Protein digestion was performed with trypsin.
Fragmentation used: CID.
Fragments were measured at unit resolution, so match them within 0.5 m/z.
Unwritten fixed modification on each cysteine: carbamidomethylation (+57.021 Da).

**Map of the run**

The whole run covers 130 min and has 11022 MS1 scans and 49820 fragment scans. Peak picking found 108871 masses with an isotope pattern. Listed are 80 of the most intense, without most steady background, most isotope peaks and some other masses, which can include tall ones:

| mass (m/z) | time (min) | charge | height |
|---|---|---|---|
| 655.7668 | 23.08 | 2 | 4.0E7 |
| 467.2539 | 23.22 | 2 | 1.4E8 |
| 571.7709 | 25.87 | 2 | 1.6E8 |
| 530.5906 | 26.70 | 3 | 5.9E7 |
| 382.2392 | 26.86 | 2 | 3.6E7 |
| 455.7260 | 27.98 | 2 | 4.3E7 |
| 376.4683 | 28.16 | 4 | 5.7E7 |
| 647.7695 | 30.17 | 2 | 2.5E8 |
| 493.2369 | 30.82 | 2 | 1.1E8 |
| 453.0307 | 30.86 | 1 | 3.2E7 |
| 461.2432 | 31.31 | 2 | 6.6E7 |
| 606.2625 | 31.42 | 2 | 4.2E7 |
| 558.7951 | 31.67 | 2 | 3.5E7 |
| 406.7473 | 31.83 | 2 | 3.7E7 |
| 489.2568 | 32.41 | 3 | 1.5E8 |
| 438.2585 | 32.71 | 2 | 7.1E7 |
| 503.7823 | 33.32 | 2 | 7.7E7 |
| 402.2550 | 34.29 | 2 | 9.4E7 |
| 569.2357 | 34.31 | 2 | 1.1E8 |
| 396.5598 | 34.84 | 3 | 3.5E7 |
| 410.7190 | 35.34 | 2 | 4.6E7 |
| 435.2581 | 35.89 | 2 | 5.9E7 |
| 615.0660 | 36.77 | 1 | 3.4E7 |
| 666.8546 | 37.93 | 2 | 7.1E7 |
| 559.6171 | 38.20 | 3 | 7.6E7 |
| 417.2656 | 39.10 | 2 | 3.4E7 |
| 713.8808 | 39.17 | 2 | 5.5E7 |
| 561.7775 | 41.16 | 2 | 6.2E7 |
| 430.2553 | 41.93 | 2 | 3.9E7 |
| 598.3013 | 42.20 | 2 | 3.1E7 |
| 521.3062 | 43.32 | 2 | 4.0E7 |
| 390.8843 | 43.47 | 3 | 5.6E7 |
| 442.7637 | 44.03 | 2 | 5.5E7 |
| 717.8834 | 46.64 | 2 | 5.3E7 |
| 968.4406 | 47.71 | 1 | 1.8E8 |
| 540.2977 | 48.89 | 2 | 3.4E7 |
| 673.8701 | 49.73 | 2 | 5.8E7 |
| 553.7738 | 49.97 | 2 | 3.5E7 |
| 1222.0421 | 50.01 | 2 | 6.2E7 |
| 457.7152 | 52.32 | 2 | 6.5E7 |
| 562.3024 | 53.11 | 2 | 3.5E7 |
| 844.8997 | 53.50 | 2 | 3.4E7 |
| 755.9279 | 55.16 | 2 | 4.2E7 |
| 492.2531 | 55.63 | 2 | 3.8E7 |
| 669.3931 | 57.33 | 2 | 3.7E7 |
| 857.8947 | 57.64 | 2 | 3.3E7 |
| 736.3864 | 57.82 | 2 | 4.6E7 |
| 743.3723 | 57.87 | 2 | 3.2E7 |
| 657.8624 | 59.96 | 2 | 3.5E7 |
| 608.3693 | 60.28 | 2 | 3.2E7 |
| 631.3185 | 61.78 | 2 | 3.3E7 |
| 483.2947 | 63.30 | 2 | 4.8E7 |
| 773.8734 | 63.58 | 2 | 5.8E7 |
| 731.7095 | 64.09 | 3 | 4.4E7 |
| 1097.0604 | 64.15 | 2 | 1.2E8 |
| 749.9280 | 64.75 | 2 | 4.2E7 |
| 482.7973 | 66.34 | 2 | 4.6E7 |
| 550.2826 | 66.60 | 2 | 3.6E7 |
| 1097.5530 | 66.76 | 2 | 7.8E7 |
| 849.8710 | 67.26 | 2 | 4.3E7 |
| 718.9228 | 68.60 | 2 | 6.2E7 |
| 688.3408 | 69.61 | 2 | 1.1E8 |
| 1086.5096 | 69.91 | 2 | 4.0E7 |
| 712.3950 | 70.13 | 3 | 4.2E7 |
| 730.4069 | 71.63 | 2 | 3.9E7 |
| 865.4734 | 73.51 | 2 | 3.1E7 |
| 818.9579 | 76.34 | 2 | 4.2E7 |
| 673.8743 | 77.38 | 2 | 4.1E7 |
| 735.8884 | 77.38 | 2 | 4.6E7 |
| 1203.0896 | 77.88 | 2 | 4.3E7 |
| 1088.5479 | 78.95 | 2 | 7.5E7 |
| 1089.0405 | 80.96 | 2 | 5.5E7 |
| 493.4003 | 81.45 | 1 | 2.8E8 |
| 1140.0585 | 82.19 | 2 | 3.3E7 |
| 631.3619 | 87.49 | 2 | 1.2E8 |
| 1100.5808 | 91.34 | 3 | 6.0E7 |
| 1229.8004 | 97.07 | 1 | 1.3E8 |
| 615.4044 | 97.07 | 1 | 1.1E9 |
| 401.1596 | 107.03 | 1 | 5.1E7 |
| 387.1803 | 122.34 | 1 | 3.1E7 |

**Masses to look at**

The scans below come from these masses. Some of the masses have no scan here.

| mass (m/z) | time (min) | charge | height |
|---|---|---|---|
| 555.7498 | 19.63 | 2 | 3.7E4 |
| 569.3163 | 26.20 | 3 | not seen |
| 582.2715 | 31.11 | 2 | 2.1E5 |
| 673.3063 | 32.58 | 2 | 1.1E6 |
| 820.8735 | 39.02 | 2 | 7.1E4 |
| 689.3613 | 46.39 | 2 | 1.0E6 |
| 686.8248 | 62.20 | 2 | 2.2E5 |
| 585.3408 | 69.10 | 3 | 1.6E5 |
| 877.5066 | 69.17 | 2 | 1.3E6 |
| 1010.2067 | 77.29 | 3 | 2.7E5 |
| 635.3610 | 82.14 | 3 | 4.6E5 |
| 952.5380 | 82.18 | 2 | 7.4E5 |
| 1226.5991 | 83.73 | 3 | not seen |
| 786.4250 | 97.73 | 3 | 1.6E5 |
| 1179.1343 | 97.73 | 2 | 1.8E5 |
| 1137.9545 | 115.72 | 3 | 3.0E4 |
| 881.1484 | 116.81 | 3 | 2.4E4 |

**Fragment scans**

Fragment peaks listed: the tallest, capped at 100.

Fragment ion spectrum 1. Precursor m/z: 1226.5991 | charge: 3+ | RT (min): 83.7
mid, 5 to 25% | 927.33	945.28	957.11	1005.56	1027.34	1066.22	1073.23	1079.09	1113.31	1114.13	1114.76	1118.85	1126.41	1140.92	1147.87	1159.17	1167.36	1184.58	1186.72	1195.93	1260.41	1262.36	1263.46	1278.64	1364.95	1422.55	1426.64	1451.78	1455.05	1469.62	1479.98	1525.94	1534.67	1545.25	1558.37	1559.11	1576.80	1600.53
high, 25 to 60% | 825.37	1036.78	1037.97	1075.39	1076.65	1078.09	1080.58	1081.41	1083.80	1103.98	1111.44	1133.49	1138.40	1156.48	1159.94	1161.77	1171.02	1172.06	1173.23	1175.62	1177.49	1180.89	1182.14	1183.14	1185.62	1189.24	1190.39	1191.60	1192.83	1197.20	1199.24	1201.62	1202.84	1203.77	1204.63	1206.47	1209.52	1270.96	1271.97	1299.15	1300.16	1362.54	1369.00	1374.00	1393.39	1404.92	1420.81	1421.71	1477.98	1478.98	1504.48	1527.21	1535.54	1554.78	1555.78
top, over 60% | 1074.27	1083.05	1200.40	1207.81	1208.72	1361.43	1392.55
Peak labels:
y7 825.37
y16++ 957.11
y18++ 1078.09
b10 1080.58
b10 iso1 1081.41
y10 1126.41
y20++ 1171.02
y21++ 1206.47
y22++ 1270.96
y23++ 1299.15
y24++ 1392.55
y25++ 1420.81
b26++ 1426.64
b14 1451.78
b28++ or y27-H2O++ 1525.94
y27++ 1534.67
ID: IVALIVLDGWGEANANQYNCIHVAETPTMDSFK selected as M+1 (0.85)

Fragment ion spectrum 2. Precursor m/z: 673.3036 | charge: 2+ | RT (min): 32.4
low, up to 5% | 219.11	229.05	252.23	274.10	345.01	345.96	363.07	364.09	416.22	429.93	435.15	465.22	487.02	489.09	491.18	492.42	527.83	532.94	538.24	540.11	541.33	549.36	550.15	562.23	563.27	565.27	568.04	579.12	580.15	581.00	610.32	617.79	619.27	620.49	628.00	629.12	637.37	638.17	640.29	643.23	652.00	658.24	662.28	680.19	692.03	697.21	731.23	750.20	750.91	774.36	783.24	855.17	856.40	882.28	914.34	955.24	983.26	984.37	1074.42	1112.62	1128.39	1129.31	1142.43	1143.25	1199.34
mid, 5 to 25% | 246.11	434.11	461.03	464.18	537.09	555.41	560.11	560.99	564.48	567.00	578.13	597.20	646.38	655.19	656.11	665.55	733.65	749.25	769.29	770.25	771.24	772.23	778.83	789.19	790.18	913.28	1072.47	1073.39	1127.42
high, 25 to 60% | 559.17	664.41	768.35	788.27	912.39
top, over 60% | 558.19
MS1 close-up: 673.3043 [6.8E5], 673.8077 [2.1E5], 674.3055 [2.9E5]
Peak labels:
a2 246.11
b2 274.10
y3 364.09
b3 434.11
b3 iso1 435.15
y4 461.03
b4 491.18
y5-H2O 540.11
a5 550.15
y5 558.19
y5 iso1 559.17
b5 578.13
b5 iso1 579.12
p-H2O++ 664.41
y7 768.35
y7 iso1 769.29
b7-H2O 770.25
b7 788.27
b7 iso1 789.19
y9 912.39
y9 iso1 913.28
y10 1072.47
y10 iso1 1073.39
b10 1142.43
b10 iso1 1143.25
ID: CLCGSPLPPCGK (0.99)

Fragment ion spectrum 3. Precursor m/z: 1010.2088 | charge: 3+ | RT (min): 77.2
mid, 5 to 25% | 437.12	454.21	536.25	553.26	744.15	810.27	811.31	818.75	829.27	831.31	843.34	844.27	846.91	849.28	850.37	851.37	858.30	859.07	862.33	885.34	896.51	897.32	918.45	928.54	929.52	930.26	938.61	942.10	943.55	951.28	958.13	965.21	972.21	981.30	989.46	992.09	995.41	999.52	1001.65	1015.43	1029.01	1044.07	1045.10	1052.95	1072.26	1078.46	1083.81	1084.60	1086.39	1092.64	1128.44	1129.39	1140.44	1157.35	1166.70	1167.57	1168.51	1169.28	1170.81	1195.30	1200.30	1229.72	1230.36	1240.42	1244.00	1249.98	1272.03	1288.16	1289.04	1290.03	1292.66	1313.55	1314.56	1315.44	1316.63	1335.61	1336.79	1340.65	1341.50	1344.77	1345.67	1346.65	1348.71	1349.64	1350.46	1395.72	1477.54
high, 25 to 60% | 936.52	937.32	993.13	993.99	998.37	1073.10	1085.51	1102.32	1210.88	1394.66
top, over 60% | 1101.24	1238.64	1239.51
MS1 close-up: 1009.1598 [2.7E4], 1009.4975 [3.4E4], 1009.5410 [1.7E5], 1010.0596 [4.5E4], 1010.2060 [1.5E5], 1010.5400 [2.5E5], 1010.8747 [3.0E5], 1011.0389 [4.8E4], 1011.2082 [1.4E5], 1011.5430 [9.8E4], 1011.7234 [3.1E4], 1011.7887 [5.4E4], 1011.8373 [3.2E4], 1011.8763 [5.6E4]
Peak labels:
b4 454.21
b5 553.26
y15++ 831.31
y7 843.34
y7 iso1 844.27
b9 885.34
y17++ 936.52
b19++ 951.28
y18++ 993.99
y9 1015.43
y19++ 1044.07
y21++ 1101.24
y10 1128.44
y10 iso1 1129.39
y22++ 1166.70
y24++ 1238.64
y25++ 1288.16
y12 1313.55
y26++ 1344.77
b27++ 1348.71
y27++ 1394.66
ID: QIVLVGSMGGTNPNHPLNALGN(deam)GNILIWK (0.85) or QIVLVGSMGGTNPNHPLNALGNGN(deam)ILIWK (0.10)
The doubt is over which residue is modified.

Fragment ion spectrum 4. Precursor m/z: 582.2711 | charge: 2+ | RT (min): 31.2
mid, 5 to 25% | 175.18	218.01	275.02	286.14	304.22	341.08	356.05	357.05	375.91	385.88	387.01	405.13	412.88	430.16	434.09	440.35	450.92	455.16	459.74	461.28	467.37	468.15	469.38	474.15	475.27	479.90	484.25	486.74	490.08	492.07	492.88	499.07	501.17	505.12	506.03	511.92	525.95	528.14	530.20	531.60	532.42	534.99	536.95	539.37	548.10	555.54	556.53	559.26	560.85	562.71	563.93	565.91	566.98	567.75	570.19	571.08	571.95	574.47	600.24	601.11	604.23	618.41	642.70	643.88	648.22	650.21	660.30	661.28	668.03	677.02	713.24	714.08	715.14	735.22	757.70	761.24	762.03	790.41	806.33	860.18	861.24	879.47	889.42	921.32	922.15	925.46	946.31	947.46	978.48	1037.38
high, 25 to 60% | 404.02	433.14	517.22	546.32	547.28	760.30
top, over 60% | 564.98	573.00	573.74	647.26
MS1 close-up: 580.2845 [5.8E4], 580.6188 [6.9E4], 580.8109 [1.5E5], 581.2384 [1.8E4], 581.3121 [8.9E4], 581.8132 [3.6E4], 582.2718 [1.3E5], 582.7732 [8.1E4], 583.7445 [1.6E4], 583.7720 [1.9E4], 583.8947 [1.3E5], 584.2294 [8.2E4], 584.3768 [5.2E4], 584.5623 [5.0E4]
Peak labels:
y1 175.18
b2 218.01
b3 275.02
y2-H2O 286.14
y2 304.22
b4 404.02
b4 iso1 405.13
y3 433.14
y3 iso1 434.09
b5-H2O 499.07
b5 517.22
y4 546.32
p-H2O++ 573.00
b6-H2O 600.24
y5 647.26
y5 iso1 648.22
b7-H2O 713.24
y6 760.30
y6 iso1 761.24
b8 860.18
y7 889.42
y8 946.31
ID: CGGELTLEER (0.99)

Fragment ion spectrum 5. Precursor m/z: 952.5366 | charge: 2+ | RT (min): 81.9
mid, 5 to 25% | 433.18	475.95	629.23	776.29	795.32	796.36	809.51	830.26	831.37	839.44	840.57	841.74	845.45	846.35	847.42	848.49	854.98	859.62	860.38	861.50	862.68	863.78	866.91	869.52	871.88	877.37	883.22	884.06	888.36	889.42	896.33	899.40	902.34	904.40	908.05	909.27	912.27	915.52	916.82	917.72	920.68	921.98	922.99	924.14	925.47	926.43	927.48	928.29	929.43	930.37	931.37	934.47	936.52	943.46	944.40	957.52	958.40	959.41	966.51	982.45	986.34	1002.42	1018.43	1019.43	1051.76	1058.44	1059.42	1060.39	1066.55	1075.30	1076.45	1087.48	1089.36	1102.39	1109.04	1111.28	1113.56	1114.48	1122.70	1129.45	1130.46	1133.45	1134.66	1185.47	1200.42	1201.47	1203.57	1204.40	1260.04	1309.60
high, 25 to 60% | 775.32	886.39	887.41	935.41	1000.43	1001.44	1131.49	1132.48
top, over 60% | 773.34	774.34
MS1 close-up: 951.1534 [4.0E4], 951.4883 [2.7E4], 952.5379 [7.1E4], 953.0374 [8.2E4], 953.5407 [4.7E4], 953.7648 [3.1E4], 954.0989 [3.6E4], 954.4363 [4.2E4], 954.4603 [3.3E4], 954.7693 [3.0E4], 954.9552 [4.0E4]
Peak labels:
b4 433.18
y7 773.34
y7 iso1 774.34
b9 846.35
b9 iso1 847.42
y8 886.39
y8 iso1 887.41
b10-H2O 929.43
b10-H2O iso1 930.37
p-H2O++ 943.46
y9 957.52
b11-H2O 1000.43
b11-H2O iso1 1001.44
b11 1018.43
y10 1058.44
b12-H2O 1113.56
b12-H2O iso1 1114.48
y11 1129.45
y11 iso1 1130.46
b12 1131.49
b12 iso1 1132.48
ID: YAVVSAIAATAIPSLVMAR (0.90)

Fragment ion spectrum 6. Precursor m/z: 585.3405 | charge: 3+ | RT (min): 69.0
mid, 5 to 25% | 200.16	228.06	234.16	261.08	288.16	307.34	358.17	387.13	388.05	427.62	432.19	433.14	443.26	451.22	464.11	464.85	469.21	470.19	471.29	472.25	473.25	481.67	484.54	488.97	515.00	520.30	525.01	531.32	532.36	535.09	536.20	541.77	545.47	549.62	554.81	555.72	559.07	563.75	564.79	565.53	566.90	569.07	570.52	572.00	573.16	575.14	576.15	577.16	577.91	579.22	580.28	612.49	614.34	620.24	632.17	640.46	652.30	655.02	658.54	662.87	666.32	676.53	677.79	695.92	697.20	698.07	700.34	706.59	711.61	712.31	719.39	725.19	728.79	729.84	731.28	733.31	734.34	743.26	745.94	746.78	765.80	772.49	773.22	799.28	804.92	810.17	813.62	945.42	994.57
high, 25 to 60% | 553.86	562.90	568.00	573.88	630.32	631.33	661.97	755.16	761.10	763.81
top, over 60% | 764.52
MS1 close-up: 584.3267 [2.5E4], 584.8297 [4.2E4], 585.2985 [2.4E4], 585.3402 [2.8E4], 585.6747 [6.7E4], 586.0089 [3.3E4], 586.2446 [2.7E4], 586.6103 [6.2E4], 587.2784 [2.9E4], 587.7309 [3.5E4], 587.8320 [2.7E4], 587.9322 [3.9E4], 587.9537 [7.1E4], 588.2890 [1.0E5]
Peak labels:
a2 200.16
b2 228.06
y2 234.16
y4 432.19
b5-H2O 451.22
b5 469.21
y9++ 473.25
y5 531.32
b11-H2O++ 553.86
b11++ 562.90
b12++ or y6-H2O 612.49
y6 630.32
b13++ 661.97
b14++ 711.61
y15-H2O++ 755.16
b15++ 761.10
y15++ 763.81
ID: NIAGLNPETTLVVVVSK (0.99)

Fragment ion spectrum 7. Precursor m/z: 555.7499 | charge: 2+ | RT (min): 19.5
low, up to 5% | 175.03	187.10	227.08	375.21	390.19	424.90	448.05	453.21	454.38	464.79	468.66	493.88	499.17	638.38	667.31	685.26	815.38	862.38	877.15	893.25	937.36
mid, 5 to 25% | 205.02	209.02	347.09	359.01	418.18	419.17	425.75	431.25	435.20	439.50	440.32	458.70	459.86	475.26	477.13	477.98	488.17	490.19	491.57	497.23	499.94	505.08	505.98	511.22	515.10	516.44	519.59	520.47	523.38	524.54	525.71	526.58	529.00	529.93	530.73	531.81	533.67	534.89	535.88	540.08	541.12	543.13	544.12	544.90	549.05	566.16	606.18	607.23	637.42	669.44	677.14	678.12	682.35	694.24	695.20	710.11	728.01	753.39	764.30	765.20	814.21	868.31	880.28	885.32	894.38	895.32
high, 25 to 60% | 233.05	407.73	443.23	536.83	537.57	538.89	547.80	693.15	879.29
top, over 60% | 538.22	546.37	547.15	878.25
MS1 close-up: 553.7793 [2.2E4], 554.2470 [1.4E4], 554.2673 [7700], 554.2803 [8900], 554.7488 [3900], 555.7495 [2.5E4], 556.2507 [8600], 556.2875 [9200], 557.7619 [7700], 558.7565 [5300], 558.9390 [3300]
Peak labels:
a2 205.02
b2 233.05
b3 347.09
a4 390.19
b4 418.18
y4 477.13
b5-NH3 488.17
b5 or y9++ 505.08
p-H2O++ 546.37
y5 606.18
y5 iso1 607.23
y6 693.15
y6 iso1 694.24
y7 764.30
y7 iso1 765.20
y8 878.25
y8 iso1 879.29
b8 893.25
ID: TMNASECVAK (0.95)

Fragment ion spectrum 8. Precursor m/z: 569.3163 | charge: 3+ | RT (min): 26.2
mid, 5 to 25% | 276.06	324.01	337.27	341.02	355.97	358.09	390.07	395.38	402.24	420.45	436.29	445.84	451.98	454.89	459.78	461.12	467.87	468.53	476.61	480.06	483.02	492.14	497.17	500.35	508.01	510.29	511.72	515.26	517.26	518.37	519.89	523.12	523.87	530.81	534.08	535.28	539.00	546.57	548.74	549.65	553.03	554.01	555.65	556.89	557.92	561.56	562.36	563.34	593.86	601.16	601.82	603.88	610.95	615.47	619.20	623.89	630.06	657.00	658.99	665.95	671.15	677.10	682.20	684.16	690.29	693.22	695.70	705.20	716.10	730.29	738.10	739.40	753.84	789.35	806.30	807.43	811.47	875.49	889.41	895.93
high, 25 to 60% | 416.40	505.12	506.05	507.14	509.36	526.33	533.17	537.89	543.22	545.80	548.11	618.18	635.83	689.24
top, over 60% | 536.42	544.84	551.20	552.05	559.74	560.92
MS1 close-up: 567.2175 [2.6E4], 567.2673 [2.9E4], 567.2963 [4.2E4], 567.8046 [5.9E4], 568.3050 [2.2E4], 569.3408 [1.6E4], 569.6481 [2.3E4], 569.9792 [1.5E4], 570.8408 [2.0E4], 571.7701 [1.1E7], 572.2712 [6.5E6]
Peak labels:
y4 390.07
b8++ 416.40
b9++ 459.78
y5 505.12
b5 507.14
b5 iso1 508.01
b10++ 509.36
y11++ 536.42
b11++ 544.84
y6-NH3 or b12++ 601.16
y6 618.18
b13++ 658.99
y7 689.24
y7 iso1 690.29
y15++ 753.84
y16++ 789.35
ID: KAVAHQPVSVAIDASGR (0.99)

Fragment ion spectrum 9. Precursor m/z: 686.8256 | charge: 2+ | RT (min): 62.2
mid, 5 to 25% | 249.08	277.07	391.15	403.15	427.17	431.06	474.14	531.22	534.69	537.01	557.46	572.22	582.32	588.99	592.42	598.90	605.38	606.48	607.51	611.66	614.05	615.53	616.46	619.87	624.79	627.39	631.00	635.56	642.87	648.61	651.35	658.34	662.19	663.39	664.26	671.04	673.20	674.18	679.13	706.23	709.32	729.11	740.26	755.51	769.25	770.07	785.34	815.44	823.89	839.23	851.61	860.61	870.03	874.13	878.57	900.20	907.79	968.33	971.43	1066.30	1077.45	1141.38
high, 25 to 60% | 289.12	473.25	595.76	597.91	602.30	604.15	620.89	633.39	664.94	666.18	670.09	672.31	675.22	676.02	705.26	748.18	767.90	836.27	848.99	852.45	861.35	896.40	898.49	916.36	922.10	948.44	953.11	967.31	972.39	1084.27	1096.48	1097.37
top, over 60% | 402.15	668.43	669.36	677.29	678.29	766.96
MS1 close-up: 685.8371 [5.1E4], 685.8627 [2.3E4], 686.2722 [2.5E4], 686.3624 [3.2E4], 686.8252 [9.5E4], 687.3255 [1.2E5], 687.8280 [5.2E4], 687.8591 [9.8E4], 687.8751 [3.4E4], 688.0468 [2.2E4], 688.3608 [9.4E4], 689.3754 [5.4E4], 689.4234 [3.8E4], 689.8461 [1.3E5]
Peak labels:
a2 249.08
b2 277.07
y3 289.12
y4 402.15
y4 iso1 403.15
y5 473.25
y5 iso1 474.14
b4 537.01
y6 604.15
b5 668.43
y7 705.26
y7 iso1 706.23
b6 769.25
y8 836.27
b7 900.20
y9 967.31
b8 971.43
b9-H2O 1066.30
b9 1084.27
y10 1096.48
y10 iso1 1097.37
b10 1141.38
ID: IYEMMTMALGGR (0.99)

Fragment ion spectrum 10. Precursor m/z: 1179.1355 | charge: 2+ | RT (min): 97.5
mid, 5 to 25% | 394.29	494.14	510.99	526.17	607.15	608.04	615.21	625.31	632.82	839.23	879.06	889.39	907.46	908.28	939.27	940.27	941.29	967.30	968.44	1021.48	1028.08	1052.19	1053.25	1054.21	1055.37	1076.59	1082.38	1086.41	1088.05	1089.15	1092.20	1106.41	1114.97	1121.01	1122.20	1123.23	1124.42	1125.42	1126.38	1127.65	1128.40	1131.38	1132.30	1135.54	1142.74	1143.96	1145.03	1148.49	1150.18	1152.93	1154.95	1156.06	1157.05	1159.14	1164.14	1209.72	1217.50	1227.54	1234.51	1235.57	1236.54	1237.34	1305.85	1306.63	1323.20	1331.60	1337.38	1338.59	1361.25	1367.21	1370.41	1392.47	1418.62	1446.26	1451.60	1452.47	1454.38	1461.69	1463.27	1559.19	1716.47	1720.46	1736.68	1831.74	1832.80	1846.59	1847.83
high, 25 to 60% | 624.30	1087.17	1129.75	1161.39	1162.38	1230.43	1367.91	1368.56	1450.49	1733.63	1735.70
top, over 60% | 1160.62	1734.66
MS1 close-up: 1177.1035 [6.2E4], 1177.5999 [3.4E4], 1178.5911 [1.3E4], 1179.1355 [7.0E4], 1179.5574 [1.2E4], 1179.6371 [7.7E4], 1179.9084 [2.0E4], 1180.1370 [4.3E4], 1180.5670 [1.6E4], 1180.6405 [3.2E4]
Peak labels:
b5-NH3 494.14
b5 510.99
y4 526.17
b6-NH3 607.15
b6 624.30
b6 iso1 625.31
a9 879.06
b9-H2O 889.39
b9 907.46
b9 iso1 908.28
y8 939.27
y8 iso1 940.27
y9 1052.19
y20++ 1086.41
y10-NH3 1106.41
y10 1123.23
y10 iso1 1124.42
b12-NH3 1217.50
b12 1234.51
b12 iso1 1235.57
y12 1337.38
b14 1418.62
y13 1450.49
y13 iso1 1451.60
y16 1733.63
b18 1831.74
b18 iso1 1832.80
y17 1846.59
ID: ANPDIIPSVLTLALNDAITYDK (0.99)

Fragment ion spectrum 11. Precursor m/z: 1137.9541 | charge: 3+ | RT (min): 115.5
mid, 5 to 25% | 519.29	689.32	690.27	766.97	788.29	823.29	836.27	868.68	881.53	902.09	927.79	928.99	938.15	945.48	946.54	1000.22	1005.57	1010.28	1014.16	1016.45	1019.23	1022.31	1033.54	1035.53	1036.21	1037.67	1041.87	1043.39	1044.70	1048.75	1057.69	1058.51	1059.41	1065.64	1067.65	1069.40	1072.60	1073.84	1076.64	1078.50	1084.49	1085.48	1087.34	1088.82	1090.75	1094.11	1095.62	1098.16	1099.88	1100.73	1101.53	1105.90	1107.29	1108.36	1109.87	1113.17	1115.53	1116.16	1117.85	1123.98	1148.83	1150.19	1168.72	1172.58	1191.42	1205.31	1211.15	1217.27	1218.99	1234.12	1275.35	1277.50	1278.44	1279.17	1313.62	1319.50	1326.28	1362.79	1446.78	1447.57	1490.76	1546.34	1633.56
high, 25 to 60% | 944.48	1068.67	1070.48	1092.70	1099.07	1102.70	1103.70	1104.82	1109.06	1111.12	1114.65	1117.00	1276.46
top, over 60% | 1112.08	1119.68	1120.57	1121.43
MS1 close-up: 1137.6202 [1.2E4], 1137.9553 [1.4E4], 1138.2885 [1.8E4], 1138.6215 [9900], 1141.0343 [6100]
Peak labels:
y5 519.29
y7 689.32
y8 788.29
y10 944.48
y10 iso1 945.48
b10 1035.53
y11 1057.69
y11 iso1 1058.51
y24++ 1103.70
b24-H2O++ 1112.08
b24++ 1121.43
y27++ 1217.27
b26++ 1234.12
b13 1276.46
b13 iso1 1277.50
b31++ 1446.78
ID: EIETAAESFGLGAPAQAGLVAGAELLGVVVASSVVK selected as M+1 (0.75)

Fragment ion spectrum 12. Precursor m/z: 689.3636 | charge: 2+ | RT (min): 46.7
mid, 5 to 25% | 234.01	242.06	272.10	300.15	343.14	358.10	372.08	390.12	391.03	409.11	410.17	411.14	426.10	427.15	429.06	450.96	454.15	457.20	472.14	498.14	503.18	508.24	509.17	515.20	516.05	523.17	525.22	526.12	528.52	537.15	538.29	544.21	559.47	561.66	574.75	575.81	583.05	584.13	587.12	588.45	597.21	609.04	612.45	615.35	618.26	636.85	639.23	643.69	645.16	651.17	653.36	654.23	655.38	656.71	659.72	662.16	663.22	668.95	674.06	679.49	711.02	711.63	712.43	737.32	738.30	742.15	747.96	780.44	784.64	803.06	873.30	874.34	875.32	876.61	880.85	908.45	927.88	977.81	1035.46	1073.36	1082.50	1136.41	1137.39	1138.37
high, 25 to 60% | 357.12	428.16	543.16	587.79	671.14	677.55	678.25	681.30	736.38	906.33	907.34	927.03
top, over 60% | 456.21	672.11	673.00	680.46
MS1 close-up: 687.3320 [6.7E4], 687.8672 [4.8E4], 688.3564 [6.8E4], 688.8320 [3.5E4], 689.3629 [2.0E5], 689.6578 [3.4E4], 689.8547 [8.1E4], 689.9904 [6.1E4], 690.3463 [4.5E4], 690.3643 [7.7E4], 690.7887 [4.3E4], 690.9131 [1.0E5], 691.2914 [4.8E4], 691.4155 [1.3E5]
Peak labels: none
ID: unknown

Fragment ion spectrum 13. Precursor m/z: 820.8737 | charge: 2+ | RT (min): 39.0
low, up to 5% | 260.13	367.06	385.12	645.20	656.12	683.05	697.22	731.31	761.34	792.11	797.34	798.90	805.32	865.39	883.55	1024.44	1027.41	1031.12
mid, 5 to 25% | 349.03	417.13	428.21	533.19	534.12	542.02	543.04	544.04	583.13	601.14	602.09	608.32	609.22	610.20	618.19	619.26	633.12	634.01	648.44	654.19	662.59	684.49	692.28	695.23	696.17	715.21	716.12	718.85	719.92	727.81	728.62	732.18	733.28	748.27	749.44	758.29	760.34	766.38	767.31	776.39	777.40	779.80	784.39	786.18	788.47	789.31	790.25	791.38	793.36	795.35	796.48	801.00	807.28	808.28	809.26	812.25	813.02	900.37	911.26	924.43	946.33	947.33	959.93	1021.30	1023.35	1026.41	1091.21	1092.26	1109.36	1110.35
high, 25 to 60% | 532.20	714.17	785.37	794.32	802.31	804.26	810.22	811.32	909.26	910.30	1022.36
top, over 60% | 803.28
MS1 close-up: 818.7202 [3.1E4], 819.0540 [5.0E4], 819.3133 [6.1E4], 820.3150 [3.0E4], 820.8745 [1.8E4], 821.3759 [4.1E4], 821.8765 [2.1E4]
Peak labels:
a3 260.13
b4-H2O 385.12
y3 417.13
y4 532.20
y4 iso1 533.19
b6-H2O 601.14
b6-H2O iso1 602.09
b6 619.26
y5 695.23
y5 iso1 696.17
b7-H2O 714.17
b7-H2O iso1 715.21
y12++ 727.81
b7 732.18
b7 iso1 733.28
y6 810.22
y6 iso1 811.32
y7 909.26
y7 iso1 910.30
b9 946.33
b9 iso1 947.33
y8 1022.36
y8 iso1 1023.35
b10 1109.36
ID: SVTDSEIVDYDNQR (0.99)

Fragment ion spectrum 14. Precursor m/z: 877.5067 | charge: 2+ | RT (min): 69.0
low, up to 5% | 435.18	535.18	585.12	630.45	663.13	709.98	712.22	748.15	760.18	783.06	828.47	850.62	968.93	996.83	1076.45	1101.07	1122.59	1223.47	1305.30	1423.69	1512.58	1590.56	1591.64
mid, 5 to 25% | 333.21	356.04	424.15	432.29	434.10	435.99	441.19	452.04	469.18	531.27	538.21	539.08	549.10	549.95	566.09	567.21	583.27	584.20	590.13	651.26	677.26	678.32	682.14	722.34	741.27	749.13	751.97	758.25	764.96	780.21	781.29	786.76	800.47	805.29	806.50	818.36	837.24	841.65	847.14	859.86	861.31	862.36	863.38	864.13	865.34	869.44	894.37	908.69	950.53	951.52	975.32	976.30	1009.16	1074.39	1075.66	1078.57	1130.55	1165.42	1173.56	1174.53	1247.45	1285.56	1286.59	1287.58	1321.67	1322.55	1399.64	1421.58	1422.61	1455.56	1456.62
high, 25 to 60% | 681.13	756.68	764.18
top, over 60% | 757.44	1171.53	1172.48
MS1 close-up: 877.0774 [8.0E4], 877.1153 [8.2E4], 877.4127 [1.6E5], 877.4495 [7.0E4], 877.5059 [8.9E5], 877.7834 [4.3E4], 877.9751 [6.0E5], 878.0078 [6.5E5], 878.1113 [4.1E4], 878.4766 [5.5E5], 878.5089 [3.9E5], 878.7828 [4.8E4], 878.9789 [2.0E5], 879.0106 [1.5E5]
The same neutral mass as scan 6, at another charge and at about the same time. Shared peaks include that scan's b5, y4, y5 and y15++.
Peak labels:
y3 333.21
b4 356.04
y4 432.29
a5 441.19
b5-NH3 452.04
b5 469.18
y5 531.27
y10++ 538.21
b6-NH3 566.09
b6 583.27
b7-NH3 663.13
y15++ 764.18
y10 1074.39
y11 1171.53
y11 iso1 1172.48
b12 1223.47
y12 1285.56
b13 1322.55
b14 1421.58
b14 iso1 1422.61
ID: NIAGLNPETTLVVVVSK (0.99)

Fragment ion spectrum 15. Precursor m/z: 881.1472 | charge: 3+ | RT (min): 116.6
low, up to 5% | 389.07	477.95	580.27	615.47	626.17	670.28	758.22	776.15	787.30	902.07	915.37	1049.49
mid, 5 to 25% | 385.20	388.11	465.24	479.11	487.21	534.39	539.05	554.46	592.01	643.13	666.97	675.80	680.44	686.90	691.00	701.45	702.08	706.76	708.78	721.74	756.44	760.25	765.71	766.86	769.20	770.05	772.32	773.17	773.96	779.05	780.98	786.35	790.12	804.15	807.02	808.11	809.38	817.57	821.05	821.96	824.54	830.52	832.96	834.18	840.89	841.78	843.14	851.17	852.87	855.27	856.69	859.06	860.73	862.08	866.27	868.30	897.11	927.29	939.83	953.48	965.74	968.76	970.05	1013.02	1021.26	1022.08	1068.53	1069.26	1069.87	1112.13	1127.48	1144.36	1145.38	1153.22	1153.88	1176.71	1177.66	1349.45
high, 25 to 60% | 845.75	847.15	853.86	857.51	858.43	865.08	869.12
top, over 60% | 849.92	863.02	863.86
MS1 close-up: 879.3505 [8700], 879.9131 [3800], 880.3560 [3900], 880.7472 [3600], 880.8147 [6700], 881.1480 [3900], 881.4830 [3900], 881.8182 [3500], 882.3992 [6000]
Peak labels:
y3 388.11
y3 iso1 389.07
y4 487.21
y6 701.45
y7 772.32
y7 iso1 773.17
b15-H2O++ 834.18
b15++ 843.14
y10-NH3 or b20-H2O++ 1068.53
b21++ 1127.48
y21++ 1153.88
b22++ 1176.71
ID: NGYPVLIIAEDIEQEALATLVVNR selected as M+1 (0.40)

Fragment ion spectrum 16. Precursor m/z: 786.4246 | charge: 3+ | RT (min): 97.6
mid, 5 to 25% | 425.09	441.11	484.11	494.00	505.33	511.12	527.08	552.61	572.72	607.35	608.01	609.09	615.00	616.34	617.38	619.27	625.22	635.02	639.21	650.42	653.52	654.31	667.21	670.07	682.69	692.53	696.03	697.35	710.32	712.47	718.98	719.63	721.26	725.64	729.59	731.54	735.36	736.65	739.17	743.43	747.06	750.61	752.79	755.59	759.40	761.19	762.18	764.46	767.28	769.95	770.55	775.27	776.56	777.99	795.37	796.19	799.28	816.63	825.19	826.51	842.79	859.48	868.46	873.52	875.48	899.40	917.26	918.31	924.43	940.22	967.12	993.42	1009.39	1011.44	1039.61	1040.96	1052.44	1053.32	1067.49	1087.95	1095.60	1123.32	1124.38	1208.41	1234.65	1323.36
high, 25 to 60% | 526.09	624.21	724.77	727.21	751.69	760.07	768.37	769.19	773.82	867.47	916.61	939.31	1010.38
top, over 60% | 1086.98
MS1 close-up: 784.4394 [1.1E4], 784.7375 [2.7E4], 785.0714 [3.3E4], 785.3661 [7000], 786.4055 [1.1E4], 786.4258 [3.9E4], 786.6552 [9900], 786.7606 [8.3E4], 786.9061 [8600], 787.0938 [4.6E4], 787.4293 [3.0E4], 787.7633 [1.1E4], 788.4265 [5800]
The same neutral mass as scan 10, in a different charge state and at about the same time. The peaks in common include scan 10's b5, b6, b12, y4, y8 and y9.
Peak labels:
y3 425.09
b5 511.12
y4 526.09
y4 iso1 527.08
b6 624.21
b6 iso1 625.22
y5 639.21
b13++ 653.52
y6 or b14++ 710.32
b7 721.26
y14++ 775.27
y16++ 867.47
b18++ 916.61
y8 939.31
y8 iso1 940.22
b19++ 967.12
y9 1052.44
y20++ 1086.98
b12 1234.65
ID: ANPDIIPSVLTLALNDAITYDK (0.99)

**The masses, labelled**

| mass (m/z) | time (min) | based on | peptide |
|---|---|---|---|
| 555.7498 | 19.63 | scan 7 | TMNASECVAK |
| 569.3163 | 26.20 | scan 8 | KAVAHQPVSVAIDASGR |
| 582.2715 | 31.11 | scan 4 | CGGELTLEER |
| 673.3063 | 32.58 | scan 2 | CLCGSPLPPCGK |
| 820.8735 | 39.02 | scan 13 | SVTDSEIVDYDNQR |
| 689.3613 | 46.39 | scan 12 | unknown |
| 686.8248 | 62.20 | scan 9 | IYEMMTMALGGR |
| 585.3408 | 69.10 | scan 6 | NIAGLNPETTLVVVVSK |
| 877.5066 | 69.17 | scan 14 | NIAGLNPETTLVVVVSK |
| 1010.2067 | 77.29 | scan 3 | QIVLVGSMGGTNPNHPLNALGN(deam)GNILIWK (site uncertain) |
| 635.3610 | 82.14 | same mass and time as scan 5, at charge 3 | YAVVSAIAATAIPSLVMAR |
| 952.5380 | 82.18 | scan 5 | YAVVSAIAATAIPSLVMAR |
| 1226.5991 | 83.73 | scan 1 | IVALIVLDGWGEANANQYNCIHVAETPTMDSFK selected as M+1 |
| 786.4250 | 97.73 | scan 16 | ANPDIIPSVLTLALNDAITYDK |
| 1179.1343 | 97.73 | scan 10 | ANPDIIPSVLTLALNDAITYDK |
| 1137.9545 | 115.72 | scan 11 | EIETAAESFGLGAPAQAGLVAGAELLGVVVASSVVK selected as M+1 (uncertain) |
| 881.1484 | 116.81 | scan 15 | NGYPVLIIAEDIEQEALATLVVNR selected as M+1 (only a guess) |